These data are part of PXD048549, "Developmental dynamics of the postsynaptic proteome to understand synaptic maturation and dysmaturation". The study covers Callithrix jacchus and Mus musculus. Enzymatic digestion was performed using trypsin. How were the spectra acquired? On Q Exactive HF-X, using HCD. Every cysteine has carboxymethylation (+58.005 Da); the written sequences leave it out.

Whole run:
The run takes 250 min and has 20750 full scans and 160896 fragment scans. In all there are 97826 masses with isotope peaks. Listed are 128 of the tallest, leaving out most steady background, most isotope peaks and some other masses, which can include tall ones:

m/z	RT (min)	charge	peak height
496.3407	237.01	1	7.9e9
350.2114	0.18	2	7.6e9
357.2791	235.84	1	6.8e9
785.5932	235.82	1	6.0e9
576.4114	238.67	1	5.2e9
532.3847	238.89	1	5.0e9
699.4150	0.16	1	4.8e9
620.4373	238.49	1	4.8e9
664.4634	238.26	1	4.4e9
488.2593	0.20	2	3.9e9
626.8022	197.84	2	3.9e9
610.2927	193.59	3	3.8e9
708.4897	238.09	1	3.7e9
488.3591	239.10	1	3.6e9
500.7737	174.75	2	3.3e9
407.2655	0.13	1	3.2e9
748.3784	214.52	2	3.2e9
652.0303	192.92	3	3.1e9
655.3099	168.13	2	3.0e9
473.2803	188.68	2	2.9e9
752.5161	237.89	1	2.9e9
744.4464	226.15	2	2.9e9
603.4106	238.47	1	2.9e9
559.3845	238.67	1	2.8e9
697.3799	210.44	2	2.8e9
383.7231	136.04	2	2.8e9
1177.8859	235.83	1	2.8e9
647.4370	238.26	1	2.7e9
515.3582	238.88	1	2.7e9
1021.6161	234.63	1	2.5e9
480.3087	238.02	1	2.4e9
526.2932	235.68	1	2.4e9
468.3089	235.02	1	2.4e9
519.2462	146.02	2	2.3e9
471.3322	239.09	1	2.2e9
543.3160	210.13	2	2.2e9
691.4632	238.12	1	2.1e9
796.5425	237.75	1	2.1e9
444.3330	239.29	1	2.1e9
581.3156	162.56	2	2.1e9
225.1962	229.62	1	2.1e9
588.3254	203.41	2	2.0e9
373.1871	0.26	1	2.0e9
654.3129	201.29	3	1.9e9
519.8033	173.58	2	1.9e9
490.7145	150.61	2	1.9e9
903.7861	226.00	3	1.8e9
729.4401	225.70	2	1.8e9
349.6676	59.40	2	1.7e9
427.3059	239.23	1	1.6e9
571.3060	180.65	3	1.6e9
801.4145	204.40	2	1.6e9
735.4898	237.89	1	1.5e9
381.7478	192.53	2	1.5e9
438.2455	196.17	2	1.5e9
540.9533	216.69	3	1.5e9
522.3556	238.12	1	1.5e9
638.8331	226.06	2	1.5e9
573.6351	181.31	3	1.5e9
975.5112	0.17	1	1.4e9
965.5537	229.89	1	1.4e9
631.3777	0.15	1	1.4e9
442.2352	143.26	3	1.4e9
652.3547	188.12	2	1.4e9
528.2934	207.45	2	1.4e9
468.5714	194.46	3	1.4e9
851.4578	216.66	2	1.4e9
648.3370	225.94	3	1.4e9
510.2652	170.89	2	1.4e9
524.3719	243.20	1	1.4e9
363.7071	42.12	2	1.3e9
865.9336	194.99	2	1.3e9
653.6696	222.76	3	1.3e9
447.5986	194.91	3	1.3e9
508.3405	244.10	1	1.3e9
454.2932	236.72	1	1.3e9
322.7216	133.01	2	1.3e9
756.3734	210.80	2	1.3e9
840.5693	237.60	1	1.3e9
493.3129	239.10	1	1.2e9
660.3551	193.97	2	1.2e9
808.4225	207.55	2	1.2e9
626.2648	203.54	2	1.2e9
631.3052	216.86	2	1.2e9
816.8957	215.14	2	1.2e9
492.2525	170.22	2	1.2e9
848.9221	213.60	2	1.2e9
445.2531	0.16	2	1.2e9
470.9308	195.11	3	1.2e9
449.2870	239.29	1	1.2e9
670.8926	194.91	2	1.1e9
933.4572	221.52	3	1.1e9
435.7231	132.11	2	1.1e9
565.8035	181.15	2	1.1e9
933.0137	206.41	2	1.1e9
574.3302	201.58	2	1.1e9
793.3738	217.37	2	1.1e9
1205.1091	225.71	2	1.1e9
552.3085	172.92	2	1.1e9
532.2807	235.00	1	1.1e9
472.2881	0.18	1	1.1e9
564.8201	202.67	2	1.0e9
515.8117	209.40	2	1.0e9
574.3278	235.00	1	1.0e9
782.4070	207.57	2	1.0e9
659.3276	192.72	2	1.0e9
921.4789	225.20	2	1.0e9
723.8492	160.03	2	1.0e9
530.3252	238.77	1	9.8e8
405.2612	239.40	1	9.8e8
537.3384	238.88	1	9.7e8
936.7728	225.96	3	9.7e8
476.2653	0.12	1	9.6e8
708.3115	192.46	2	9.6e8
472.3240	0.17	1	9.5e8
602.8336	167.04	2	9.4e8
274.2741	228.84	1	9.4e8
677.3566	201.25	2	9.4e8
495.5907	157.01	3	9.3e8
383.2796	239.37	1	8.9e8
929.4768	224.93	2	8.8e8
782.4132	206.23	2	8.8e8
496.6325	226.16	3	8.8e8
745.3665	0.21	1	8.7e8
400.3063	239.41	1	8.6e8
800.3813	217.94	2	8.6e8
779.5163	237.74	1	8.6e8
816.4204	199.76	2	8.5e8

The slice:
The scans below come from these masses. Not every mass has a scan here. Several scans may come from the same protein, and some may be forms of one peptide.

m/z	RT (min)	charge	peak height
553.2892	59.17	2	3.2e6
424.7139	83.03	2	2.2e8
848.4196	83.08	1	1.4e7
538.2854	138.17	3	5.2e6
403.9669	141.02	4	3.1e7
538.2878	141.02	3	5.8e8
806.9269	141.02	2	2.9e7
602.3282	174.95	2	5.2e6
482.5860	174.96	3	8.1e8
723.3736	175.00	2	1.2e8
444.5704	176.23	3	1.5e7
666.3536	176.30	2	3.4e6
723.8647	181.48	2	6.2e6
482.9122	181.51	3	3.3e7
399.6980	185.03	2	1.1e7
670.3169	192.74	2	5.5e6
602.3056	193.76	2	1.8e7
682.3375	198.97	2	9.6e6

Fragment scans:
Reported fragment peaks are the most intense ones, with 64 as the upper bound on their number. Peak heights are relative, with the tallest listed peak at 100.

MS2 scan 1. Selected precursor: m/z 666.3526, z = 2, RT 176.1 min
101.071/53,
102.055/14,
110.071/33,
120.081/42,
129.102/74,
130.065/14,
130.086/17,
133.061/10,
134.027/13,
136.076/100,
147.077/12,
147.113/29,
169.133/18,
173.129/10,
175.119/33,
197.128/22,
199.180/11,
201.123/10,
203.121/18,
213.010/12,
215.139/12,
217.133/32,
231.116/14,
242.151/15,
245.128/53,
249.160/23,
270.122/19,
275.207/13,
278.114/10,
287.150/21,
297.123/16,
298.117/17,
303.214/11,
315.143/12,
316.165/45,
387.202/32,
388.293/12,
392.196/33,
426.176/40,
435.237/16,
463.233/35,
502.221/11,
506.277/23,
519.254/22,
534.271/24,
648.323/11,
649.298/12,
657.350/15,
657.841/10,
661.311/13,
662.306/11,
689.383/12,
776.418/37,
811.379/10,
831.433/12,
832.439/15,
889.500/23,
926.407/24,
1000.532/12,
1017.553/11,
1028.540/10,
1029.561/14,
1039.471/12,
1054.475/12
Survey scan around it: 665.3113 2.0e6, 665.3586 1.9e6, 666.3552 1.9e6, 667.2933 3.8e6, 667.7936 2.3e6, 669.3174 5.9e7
Putative IDs:
* QWQLSADDLKK | very strong, 99%
Source protein: 2',3'-cyclic-nucleotide 3'-phosphodiesterase (CNP, A0A8I3X301)
What each peak is: {"101.071": "a1", "129.102": "y1-H2O", "130.086": "y1-NH3", "147.113": "y1", "275.207": "y2", "287.150": "a2", "298.117": "b2-NH3", "315.143": "b2", "388.293": "y3", "426.176": "b3-NH3", "657.350": "parent-H2O(2+)", "657.841": "parent-NH3(2+)", "689.383": "y6", "776.418": "y7", "811.379": "b7-H2O", "889.500": "y8", "926.407": "b8-H2O", "1000.532": "y9-NH3", "1017.553": "y9", "1039.471": "b9-H2O"}

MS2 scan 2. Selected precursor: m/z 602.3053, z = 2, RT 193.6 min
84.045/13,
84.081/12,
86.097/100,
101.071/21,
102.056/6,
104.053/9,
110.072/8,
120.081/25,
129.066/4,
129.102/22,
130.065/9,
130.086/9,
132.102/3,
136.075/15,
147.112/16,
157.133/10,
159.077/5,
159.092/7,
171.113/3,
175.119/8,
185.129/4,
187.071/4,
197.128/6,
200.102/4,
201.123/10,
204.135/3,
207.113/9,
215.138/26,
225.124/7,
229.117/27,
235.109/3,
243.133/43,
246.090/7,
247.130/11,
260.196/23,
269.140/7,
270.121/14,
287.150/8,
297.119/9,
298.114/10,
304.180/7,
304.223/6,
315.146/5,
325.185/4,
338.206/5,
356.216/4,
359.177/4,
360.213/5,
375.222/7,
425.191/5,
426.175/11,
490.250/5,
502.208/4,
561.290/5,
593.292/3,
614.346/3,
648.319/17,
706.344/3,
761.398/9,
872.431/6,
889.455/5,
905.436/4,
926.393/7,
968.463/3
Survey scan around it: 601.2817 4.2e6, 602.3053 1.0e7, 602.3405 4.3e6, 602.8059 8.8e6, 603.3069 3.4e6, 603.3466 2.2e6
Against scan 1, this peptide measures about 128.09 Da lighter. Shared peaks include that scan's b2 and y1. Moved by the same mass: scan 1's y3 to 260.196 (y2 here), y6 to 561.290 (y5 here), y7 to 648.319 (y6 here), y8 to 761.398 (y7 here), y9 to 889.455 (y8 here).
Putative IDs:
* QWQLSADDLK | very strong, 99%
Source protein: 2',3'-cyclic-nucleotide 3'-phosphodiesterase (CNP, A0A8I3X301)
What each peak is: {"84.045": "Q-NH3 immonium", "84.081": "K-NH3 immonium", "86.097": "L/I immonium", "101.071": "a1", "129.102": "y1-H2O", "130.086": "y1-NH3", "147.112": "y1", "159.077": "int. SA", "159.092": "W immonium", "187.071": "int. AD", "201.123": "int. LS", "229.117": "int. DL", "260.196": "y2", "287.150": "a2", "298.114": "b2-NH3", "315.146": "b2", "375.222": "y3", "425.191": "b3-H2O", "426.175": "b3-NH3", "490.250": "y4", "561.290": "y5", "593.292": "parent-H2O(2+)", "648.319": "y6", "761.398": "y7", "872.431": "y8-NH3", "889.455": "y8", "926.393": "b8-H2O"}

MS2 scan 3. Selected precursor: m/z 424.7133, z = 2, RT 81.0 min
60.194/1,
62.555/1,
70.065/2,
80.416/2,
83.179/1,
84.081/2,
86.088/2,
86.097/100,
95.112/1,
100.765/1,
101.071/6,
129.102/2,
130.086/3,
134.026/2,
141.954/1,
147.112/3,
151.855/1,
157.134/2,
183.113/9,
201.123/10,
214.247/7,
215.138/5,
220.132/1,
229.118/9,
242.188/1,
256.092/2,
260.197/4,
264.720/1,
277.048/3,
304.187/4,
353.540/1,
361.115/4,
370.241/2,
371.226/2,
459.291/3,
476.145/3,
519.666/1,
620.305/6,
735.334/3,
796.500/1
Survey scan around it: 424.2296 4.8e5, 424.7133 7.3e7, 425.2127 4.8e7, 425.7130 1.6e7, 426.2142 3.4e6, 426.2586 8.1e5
Putative IDs:
* LDCAQLK | very strong, 99%
Source protein: 2',3'-cyclic-nucleotide 3'-phosphodiesterase (CNP, A0A8I3X301)
What each peak is: {"84.081": "K-NH3 immonium", "86.097": "L/I immonium", "101.071": "Q immonium", "129.102": "y1-H2O", "130.086": "y1-NH3", "147.112": "y1", "201.123": "a2", "229.118": "b2", "242.188": "y2-H2O", "260.197": "y2", "277.048": "int. DC", "361.115": "int. CAQ", "370.241": "y3-H2O", "371.226": "y3-NH3", "459.291": "y4", "476.145": "int. DCAQ", "620.305": "y5", "735.334": "y6"}

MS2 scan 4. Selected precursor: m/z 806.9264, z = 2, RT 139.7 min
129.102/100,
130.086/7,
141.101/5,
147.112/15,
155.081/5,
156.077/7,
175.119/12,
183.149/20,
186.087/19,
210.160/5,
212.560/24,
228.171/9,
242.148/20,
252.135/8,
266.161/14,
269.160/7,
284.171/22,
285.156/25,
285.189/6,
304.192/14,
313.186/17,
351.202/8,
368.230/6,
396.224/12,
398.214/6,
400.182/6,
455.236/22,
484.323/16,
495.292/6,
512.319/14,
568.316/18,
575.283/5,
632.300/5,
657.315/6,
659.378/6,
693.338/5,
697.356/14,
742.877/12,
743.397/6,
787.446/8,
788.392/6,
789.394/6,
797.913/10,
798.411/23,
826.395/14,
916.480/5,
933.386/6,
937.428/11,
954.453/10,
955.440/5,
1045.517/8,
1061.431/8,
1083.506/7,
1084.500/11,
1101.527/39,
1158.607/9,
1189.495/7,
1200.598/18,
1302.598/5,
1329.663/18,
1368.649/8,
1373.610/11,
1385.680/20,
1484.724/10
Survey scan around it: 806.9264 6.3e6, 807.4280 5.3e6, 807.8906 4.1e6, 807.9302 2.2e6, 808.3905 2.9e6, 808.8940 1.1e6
Putative IDs:
* KVGQVFQEELGNHK | very strong, 99%
Source protein: 2',3'-cyclic-nucleotide 3'-phosphodiesterase (CNP, A0A8I3X301)
What each peak is: {"129.102": "y1-H2O", "130.086": "y1-NH3", "147.112": "y1", "186.087": "int. GQ", "210.160": "b2-H2O", "228.171": "b2", "266.161": "y2-H2O", "284.171": "y2", "285.156": "int. VGQ", "285.189": "b3", "396.224": "b4-NH3", "398.214": "y3", "455.236": "y4", "484.323": "a5", "495.292": "b5-NH3", "512.319": "b5", "568.316": "y5", "659.378": "b6", "693.338": "y12(2+)", "697.356": "y6", "742.877": "y13(2+)", "787.446": "b7", "797.913": "parent-H2O(2+)", "798.411": "parent-NH3(2+)", "826.395": "y7", "916.480": "b8", "937.428": "y8-NH3", "954.453": "y8", "1045.517": "b9", "1083.506": "y9-H2O", "1084.500": "y9-NH3", "1101.527": "y9", "1158.607": "b10", "1200.598": "y10", "1329.663": "b12", "1368.649": "y12-NH3", "1385.680": "y12", "1484.724": "y13"}

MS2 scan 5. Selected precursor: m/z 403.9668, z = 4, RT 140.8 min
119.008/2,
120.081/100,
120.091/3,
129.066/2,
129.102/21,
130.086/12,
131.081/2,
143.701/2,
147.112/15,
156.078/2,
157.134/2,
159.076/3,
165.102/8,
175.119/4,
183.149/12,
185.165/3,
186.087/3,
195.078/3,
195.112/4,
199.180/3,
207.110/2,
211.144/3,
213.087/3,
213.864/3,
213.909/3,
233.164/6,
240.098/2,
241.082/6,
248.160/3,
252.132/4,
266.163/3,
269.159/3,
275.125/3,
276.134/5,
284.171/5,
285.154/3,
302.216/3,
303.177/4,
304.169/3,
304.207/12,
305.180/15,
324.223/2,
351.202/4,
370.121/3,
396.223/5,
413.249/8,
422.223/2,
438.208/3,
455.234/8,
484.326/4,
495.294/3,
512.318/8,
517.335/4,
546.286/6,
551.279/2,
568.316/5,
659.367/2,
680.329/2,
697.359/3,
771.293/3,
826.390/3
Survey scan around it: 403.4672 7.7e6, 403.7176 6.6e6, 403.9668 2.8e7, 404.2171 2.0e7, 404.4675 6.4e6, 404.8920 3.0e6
Same neutral mass as scan 4, in a different charge state. The peaks in common include that scan's b5, y1, y2, y4, y5 and y6.
Putative IDs:
* KVGQVFQEELGNHK | very strong, 99%
Source protein: 2',3'-cyclic-nucleotide 3'-phosphodiesterase (CNP, A0A8I3X301)
What each peak is: {"120.081": "F immonium", "129.102": "y1-H2O", "130.086": "y1-NH3", "147.112": "y1", "186.087": "int. GQ", "211.144": "b2-NH3", "276.134": "int. FQ", "284.171": "y2", "285.154": "int. VGQ", "396.223": "b4-NH3", "413.249": "b4", "438.208": "y4-NH3", "455.234": "y4", "495.294": "b5-NH3", "512.318": "b5", "568.316": "y5", "680.329": "y6-NH3", "697.359": "y6"}

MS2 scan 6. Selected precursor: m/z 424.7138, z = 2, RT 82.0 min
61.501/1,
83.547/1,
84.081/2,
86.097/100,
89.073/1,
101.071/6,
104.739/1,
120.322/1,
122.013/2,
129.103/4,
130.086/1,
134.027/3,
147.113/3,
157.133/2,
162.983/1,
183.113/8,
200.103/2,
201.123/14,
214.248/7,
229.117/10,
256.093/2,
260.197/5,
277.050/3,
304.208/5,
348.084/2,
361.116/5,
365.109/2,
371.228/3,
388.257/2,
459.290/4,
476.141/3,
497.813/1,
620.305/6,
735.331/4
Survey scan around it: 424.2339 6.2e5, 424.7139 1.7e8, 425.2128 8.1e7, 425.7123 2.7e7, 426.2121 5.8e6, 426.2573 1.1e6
Same precursor as scan 3. Recurring here: scan 3's b2, y1, y2, y4, y5 and y6.
Putative IDs:
* LDCAQLK | very strong, 99%
Source protein: 2',3'-cyclic-nucleotide 3'-phosphodiesterase (CNP, A0A8I3X301)
What each peak is: {"84.081": "K-NH3 immonium", "86.097": "L/I immonium", "101.071": "Q immonium", "129.103": "y1-H2O", "130.086": "y1-NH3", "147.113": "y1", "200.103": "int. AQ", "201.123": "a2", "229.117": "b2", "260.197": "y2", "277.050": "int. DC", "348.084": "int. DCA", "361.116": "int. CAQ", "371.228": "y3-NH3", "388.257": "y3", "459.290": "y4", "476.141": "int. DCAQ", "620.305": "y5", "735.331": "y6"}

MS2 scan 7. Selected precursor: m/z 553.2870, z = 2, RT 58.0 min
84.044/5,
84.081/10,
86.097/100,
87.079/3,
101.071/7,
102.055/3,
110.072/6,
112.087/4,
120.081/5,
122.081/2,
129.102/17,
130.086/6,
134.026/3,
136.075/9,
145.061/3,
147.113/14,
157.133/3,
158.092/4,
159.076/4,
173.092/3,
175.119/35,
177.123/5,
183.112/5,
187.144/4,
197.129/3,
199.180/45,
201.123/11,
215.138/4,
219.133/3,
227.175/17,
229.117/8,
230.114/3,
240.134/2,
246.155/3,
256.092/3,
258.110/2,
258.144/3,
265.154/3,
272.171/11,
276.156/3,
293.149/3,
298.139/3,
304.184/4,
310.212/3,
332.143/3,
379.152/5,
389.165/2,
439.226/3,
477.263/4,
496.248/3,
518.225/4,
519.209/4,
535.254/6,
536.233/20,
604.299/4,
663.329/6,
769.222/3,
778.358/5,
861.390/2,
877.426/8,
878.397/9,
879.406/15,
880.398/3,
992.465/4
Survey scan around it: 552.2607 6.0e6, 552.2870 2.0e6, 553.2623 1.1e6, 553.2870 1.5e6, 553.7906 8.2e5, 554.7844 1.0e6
Compared with scan 6, this peptide measures about 257.15 Da heavier. Shared peaks include that scan's b2 and y1. Moved by the same mass: scan 6's y6 to 992.465 (y8 here).
Putative IDs:
* LDCAQLKEK | strong, 90%
Source protein: 2',3'-cyclic-nucleotide 3'-phosphodiesterase (CNP, A0A8I3X301)
What each peak is: {"84.044": "E-H2O immonium", "84.081": "K-NH3 immonium", "86.097": "L/I immonium", "101.071": "Q immonium", "102.055": "E immonium", "129.102": "y1-H2O", "130.086": "y1-NH3", "147.113": "y1", "201.123": "a2", "229.117": "b2", "258.144": "y2-H2O", "276.156": "y2", "439.226": "y7(2+)", "992.465": "y8"}

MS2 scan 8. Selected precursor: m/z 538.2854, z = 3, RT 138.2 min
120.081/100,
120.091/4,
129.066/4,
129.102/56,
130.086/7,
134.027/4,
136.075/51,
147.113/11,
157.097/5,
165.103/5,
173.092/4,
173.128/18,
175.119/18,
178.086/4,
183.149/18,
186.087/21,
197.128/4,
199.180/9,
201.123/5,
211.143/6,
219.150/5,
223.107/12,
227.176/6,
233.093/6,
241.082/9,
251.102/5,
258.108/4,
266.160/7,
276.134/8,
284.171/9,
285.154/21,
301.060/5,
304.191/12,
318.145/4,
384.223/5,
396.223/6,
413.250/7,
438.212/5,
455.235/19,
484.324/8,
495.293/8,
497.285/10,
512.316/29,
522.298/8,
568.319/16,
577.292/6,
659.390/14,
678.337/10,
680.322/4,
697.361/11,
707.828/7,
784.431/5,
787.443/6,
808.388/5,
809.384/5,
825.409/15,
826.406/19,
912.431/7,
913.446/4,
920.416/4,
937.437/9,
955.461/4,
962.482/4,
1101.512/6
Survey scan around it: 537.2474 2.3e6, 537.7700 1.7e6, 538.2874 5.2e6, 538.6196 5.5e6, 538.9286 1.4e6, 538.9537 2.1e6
The same neutral mass as scan 5, in a different charge state, but 3 min earlier. The peaks in common include that scan's b4, b5, y1, y2, y4, y5 and y6.
Putative IDs:
* KVGQVFQEELGNHK | very strong, 99%
Source protein: 2',3'-cyclic-nucleotide 3'-phosphodiesterase (CNP, A0A8I3X301)
What each peak is: {"120.081": "F immonium", "129.102": "y1-H2O", "130.086": "y1-NH3", "147.113": "y1", "157.097": "int. VG", "186.087": "int. GQ", "211.143": "b2-NH3", "258.108": "int. QE", "266.160": "y2-H2O", "276.134": "int. FQ", "284.171": "y2", "285.154": "int. VGQ", "384.223": "int. VGQV", "396.223": "b4-NH3", "413.250": "b4", "438.212": "y4-NH3", "455.235": "y4", "484.324": "a5", "495.293": "b5-NH3", "512.316": "b5", "568.319": "y5", "659.390": "b6", "697.361": "y6", "787.443": "b7", "808.388": "y7-H2O", "809.384": "y7-NH3", "826.406": "y7", "937.437": "y8-NH3"}

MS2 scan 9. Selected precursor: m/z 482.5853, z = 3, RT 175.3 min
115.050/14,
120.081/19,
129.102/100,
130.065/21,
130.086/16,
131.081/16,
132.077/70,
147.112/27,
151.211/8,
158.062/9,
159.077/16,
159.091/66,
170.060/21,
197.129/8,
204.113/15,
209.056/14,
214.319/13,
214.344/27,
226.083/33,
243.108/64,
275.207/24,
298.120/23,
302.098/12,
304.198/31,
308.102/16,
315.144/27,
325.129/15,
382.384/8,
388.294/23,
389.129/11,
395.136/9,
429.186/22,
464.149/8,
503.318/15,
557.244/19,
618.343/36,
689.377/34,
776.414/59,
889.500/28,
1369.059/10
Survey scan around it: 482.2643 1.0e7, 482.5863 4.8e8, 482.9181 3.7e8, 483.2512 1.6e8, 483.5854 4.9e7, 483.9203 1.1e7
Relative to scan 1, this peptide measures about 114.04 Da heavier. The peaks in common include scan 1's y1, y2, y3, y6, y7 and y8. Shifted by that mass: that scan's b2 to 429.186 (b3 here).
Putative IDs:
* NQWQLSADDLKK | very strong, 99%
Source protein: 2',3'-cyclic-nucleotide 3'-phosphodiesterase (CNP, A0A8I3X301)
What each peak is: {"129.102": "y1-H2O", "130.086": "y1-NH3", "131.081": "int. SA-CO", "147.112": "y1", "159.077": "int. SA", "159.091": "W immonium", "226.083": "b2-NH3", "243.108": "b2", "275.207": "y2", "302.098": "int. ADD", "315.144": "int. QW", "388.294": "y3", "389.129": "int. SADD", "429.186": "b3", "503.318": "y4", "557.244": "b4", "618.343": "y5", "689.377": "y6", "776.414": "y7", "889.500": "y8"}

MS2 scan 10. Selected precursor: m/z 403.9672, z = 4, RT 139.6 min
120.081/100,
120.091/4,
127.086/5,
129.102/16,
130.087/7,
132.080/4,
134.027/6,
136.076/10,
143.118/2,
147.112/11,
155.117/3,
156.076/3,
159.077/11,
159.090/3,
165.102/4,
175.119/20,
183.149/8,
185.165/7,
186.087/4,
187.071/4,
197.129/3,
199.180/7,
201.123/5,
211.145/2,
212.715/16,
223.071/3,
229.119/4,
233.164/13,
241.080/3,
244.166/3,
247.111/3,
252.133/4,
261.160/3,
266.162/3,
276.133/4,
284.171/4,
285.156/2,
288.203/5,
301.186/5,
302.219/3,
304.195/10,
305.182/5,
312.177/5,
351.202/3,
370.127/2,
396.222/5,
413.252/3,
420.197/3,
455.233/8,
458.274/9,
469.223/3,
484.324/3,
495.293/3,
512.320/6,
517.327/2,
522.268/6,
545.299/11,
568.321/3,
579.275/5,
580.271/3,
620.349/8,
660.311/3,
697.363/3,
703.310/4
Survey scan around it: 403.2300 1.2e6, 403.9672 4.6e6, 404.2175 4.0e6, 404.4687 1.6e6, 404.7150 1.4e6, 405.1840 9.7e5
The same neutral mass as scan 4, at another charge and at about the same time. The peaks in common include that scan's b5, y1, y2, y4, y5 and y6.
Putative IDs:
* KVGQVFQEELGNHK | very strong, 99%
Source protein: 2',3'-cyclic-nucleotide 3'-phosphodiesterase (CNP, A0A8I3X301)
What each peak is: {"120.081": "F immonium", "129.102": "y1-H2O", "130.087": "y1-NH3", "147.112": "y1", "211.145": "b2-NH3", "266.162": "y2-H2O", "284.171": "y2", "285.156": "int. VGQ", "396.222": "b4-NH3", "413.252": "b4", "455.233": "y4", "469.223": "y8-NH3(2+)", "484.324": "a5", "495.293": "b5-NH3", "512.320": "b5", "568.321": "y5", "697.363": "y6"}

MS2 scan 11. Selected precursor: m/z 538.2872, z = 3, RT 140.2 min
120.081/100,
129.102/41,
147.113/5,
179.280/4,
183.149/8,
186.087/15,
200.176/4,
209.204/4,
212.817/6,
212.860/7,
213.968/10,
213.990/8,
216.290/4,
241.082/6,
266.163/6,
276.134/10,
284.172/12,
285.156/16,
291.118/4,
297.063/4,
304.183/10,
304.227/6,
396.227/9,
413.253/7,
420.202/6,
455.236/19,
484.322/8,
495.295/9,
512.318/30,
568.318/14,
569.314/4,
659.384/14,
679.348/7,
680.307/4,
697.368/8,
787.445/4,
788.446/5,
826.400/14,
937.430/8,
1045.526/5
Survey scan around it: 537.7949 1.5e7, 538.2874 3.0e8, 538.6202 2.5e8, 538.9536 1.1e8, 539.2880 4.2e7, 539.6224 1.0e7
The same neutral mass as scan 10, in a different charge state. The peaks in common include that scan's b4, b5, y1, y2, y4, y5 and y6.
Putative IDs:
* KVGQVFQEELGNHK | very strong, 99%
Source protein: 2',3'-cyclic-nucleotide 3'-phosphodiesterase (CNP, A0A8I3X301)
What each peak is: {"120.081": "F immonium", "129.102": "y1-H2O", "147.113": "y1", "186.087": "int. GQ", "200.176": "a2", "266.163": "y2-H2O", "276.134": "int. FQ", "284.172": "y2", "285.156": "int. VGQ", "396.227": "b4-NH3", "413.253": "b4", "455.236": "y4", "484.322": "a5", "495.295": "b5-NH3", "512.318": "b5", "568.318": "y5", "659.384": "b6", "679.348": "y6-H2O", "697.368": "y6", "787.445": "b7", "826.400": "y7", "937.430": "y8-NH3", "1045.526": "b9"}

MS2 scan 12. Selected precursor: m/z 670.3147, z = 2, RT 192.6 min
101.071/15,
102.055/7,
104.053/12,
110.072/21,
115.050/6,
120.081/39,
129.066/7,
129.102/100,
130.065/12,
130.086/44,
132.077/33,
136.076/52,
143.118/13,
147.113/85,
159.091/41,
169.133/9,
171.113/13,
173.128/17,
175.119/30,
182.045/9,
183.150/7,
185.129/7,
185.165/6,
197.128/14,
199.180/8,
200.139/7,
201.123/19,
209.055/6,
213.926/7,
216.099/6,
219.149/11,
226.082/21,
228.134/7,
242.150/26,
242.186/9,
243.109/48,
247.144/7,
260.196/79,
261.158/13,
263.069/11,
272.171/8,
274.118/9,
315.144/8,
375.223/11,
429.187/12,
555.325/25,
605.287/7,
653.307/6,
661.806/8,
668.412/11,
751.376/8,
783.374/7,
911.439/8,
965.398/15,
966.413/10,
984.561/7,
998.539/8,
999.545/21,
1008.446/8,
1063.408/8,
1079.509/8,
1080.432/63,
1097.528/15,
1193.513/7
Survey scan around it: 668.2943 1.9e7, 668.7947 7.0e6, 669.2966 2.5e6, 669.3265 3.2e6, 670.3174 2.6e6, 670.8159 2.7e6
Relative to scan 9, the neutral mass is about 106.12 Da lighter. Shared peaks include that scan's b2, b3 and y1. Moved by the same mass: scan 9's y8 to 783.374 (y7 here).
Putative IDs:
* NQWQLSADDLK with a sodium ion in place of a proton (+21.982 Da); the site is not settled | strong, 90%
Source protein: 2',3'-cyclic-nucleotide 3'-phosphodiesterase (CNP, A0A8I3X301)
What each peak is: {"101.071": "Q immonium", "129.102": "y1-H2O", "130.086": "y1-NH3", "147.113": "y1", "159.091": "W immonium", "173.128": "int. LS-CO", "201.123": "int. LS", "226.082": "b2-NH3", "242.150": "int. QL", "242.186": "y2-H2O", "243.109": "b2", "260.196": "y2", "315.144": "int. QW", "375.223": "y3", "429.187": "b3", "653.307": "b5-NH3", "661.806": "parent-NH3(2+)", "783.374": "y7", "911.439": "y8", "965.398": "b8", "1063.408": "b9-NH3", "1079.509": "y9-H2O", "1080.432": "b9", "1097.528": "y9", "1193.513": "b10"}

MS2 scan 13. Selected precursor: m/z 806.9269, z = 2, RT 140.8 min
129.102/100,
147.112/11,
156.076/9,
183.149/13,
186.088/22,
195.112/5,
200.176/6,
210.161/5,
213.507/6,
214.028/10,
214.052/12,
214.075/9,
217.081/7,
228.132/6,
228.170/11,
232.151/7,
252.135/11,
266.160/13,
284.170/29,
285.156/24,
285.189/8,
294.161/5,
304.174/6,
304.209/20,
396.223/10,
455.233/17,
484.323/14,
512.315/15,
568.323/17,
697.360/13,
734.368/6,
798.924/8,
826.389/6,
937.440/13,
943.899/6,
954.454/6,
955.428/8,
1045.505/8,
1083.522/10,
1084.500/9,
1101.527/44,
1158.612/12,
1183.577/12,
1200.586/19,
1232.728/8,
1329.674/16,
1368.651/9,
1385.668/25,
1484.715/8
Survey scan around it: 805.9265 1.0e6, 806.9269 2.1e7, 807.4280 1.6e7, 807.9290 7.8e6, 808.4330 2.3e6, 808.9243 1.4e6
Same neutral mass as scan 10, in a different charge state. The peaks in common include scan 10's b5, y1, y2, y4, y5 and y6.
Putative IDs:
* KVGQVFQEELGNHK | very strong, 99%
Source protein: 2',3'-cyclic-nucleotide 3'-phosphodiesterase (CNP, A0A8I3X301)
What each peak is: {"129.102": "y1-H2O", "147.112": "y1", "186.088": "int. GQ", "200.176": "a2", "210.161": "b2-H2O", "228.132": "int. QV", "228.170": "b2", "266.160": "y2-H2O", "284.170": "y2", "285.156": "int. VGQ", "285.189": "b3", "396.223": "b4-NH3", "455.233": "y4", "484.323": "a5", "512.315": "b5", "568.323": "y5", "697.360": "y6", "734.368": "y13-NH3(2+)", "826.389": "y7", "937.440": "y8-NH3", "954.454": "y8", "1083.522": "y9-H2O", "1084.500": "y9-NH3", "1101.527": "y9", "1158.612": "b10", "1183.577": "y10-NH3", "1200.586": "y10", "1329.674": "b12", "1368.651": "y12-NH3", "1385.668": "y12", "1484.715": "y13"}

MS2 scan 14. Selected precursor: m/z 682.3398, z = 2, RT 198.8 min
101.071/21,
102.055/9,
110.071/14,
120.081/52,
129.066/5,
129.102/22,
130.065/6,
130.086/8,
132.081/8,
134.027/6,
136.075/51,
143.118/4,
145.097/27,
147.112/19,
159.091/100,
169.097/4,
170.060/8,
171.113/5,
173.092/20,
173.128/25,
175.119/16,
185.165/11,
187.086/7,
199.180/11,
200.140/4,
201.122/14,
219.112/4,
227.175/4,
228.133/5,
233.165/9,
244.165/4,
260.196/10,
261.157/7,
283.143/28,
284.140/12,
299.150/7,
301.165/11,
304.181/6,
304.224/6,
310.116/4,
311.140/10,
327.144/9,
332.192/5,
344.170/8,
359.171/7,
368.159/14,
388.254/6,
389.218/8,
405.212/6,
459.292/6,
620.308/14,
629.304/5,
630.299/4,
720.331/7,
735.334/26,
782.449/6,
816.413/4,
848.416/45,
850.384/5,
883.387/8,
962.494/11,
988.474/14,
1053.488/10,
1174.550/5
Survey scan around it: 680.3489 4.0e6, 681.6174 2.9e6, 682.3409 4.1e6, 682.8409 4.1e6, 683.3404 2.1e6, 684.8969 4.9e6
Putative IDs:
* TAWRLDCAQLK with an M+1 precursor | strong, 90%
Source protein: 2',3'-cyclic-nucleotide 3'-phosphodiesterase (CNP, A0A8I3X301)
What each peak is: {"101.071": "Q immonium", "129.102": "y1-H2O", "130.086": "y1-NH3", "145.097": "a2", "147.112": "y1", "159.091": "W immonium", "173.092": "b2", "260.196": "y2", "359.171": "b3", "388.254": "y3", "459.292": "y4", "620.308": "y5", "735.334": "y6", "848.416": "y7"}

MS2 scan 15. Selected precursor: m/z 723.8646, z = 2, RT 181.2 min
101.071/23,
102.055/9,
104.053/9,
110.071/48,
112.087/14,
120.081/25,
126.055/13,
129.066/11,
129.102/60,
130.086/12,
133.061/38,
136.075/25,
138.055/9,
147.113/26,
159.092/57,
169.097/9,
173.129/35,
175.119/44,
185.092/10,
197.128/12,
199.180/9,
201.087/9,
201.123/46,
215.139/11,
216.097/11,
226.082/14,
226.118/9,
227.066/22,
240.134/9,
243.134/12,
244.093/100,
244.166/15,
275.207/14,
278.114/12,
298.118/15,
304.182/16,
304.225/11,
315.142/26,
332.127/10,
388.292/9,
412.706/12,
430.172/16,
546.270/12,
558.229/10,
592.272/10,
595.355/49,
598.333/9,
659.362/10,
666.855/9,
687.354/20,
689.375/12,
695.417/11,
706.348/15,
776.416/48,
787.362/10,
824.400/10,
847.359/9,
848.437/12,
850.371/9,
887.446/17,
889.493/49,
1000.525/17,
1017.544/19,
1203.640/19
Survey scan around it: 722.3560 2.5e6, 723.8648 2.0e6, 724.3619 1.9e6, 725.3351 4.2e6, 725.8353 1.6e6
Compared with scan 9, this peptide measures about 0.98 Da heavier. The peaks in common include that scan's y1, y2, y3, y6, y7 and y8. Moved by the same mass: scan 9's b2 to 244.093, b3 to 430.172, b4 to 558.229.
Putative IDs:
* N[Deamidated]QWQLSADDLKK | strong, 95%
* NQ[Deamidated]WQLSADDLKK | very weak, 5%
The doubt is over which residue is modified.
Source protein: 2',3'-cyclic-nucleotide 3'-phosphodiesterase (CNP, A0A8I3X301)
What each peak is, taking the likeliest candidate: {"101.071": "Q immonium", "129.102": "y1-H2O", "130.086": "y1-NH3", "147.113": "y1", "159.092": "W immonium", "216.097": "a2", "226.082": "b2-H2O", "227.066": "b2-NH3", "244.093": "b2", "275.207": "y2", "388.292": "y3", "430.172": "b3", "558.229": "b4", "689.375": "y6", "776.416": "y7", "889.493": "y8", "1000.525": "y9-NH3", "1017.544": "y9", "1203.640": "y10"}

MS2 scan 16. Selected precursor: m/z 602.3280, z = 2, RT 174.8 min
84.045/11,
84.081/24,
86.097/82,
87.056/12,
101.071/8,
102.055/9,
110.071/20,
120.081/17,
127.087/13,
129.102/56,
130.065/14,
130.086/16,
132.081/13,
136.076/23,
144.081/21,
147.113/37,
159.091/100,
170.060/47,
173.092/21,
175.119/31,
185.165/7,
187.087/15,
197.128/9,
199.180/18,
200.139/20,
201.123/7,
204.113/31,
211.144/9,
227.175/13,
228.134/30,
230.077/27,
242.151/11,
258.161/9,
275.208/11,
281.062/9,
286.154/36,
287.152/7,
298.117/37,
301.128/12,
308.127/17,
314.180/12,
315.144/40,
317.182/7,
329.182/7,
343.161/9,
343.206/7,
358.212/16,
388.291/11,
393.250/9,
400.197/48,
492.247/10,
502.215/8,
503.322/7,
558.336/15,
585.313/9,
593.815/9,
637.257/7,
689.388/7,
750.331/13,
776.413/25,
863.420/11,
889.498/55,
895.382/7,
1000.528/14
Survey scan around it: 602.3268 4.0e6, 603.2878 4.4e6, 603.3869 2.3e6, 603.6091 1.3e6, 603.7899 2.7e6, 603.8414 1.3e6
Against scan 1, this peptide measures about 128.05 Da lighter. Shared peaks include that scan's y1, y2, y3, y6, y7 and y8.
Putative IDs:
* WQLSADDLKK | strong, 90%
Source protein: 2',3'-cyclic-nucleotide 3'-phosphodiesterase (CNP, A0A8I3X301)
What each peak is: {"84.045": "Q-NH3 immonium", "84.081": "K-NH3 immonium", "86.097": "L/I immonium", "101.071": "Q immonium", "129.102": "y1-H2O", "130.086": "y1-NH3", "147.113": "y1", "159.091": "W immonium", "275.208": "y2", "287.152": "a2", "298.117": "b2-NH3", "315.144": "b2", "329.182": "int. QLS", "388.291": "y3", "503.322": "y4", "689.388": "y6", "776.413": "y7", "889.498": "y8", "1000.528": "y9-NH3"}

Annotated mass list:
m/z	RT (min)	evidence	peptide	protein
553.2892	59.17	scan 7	LDCAQLKEK	CNP
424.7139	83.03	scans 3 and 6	LDCAQLK	CNP
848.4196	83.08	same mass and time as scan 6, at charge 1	LDCAQLK	CNP
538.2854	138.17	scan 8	KVGQVFQEELGNHK	CNP
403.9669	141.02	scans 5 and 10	KVGQVFQEELGNHK	CNP
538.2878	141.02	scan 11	KVGQVFQEELGNHK	CNP
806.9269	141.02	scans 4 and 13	KVGQVFQEELGNHK	CNP
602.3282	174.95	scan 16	WQLSADDLKK	CNP
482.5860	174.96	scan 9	NQWQLSADDLKK	CNP
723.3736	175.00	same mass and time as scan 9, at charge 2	NQWQLSADDLKK	CNP
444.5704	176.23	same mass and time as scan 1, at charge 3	QWQLSADDLKK	CNP
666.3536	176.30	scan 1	QWQLSADDLKK	CNP
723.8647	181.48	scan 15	N[Deamidated]QWQLSADDLKK (site uncertain)	CNP
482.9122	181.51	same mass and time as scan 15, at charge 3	N[Deamidated]QWQLSADDLKK (site uncertain)	CNP
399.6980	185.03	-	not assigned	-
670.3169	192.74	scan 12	NQWQLSADDLK with a sodium ion in place of a proton (+21.982 Da); the site is not settled	CNP
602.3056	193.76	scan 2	QWQLSADDLK	CNP
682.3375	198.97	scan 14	TAWRLDCAQLK with an M+1 precursor	CNP

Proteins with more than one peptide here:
- Scans 1, 2, 3, 4, 5, 6, 7, 8, 9, 10, 11, 12, 13, 14, 15 and 16: 9 peptides of 2',3'-cyclic-nucleotide 3'-phosphodiesterase (CNP, A0A8I3X301). These scans cover residues 234-258 and 286-299 of its 503 residues.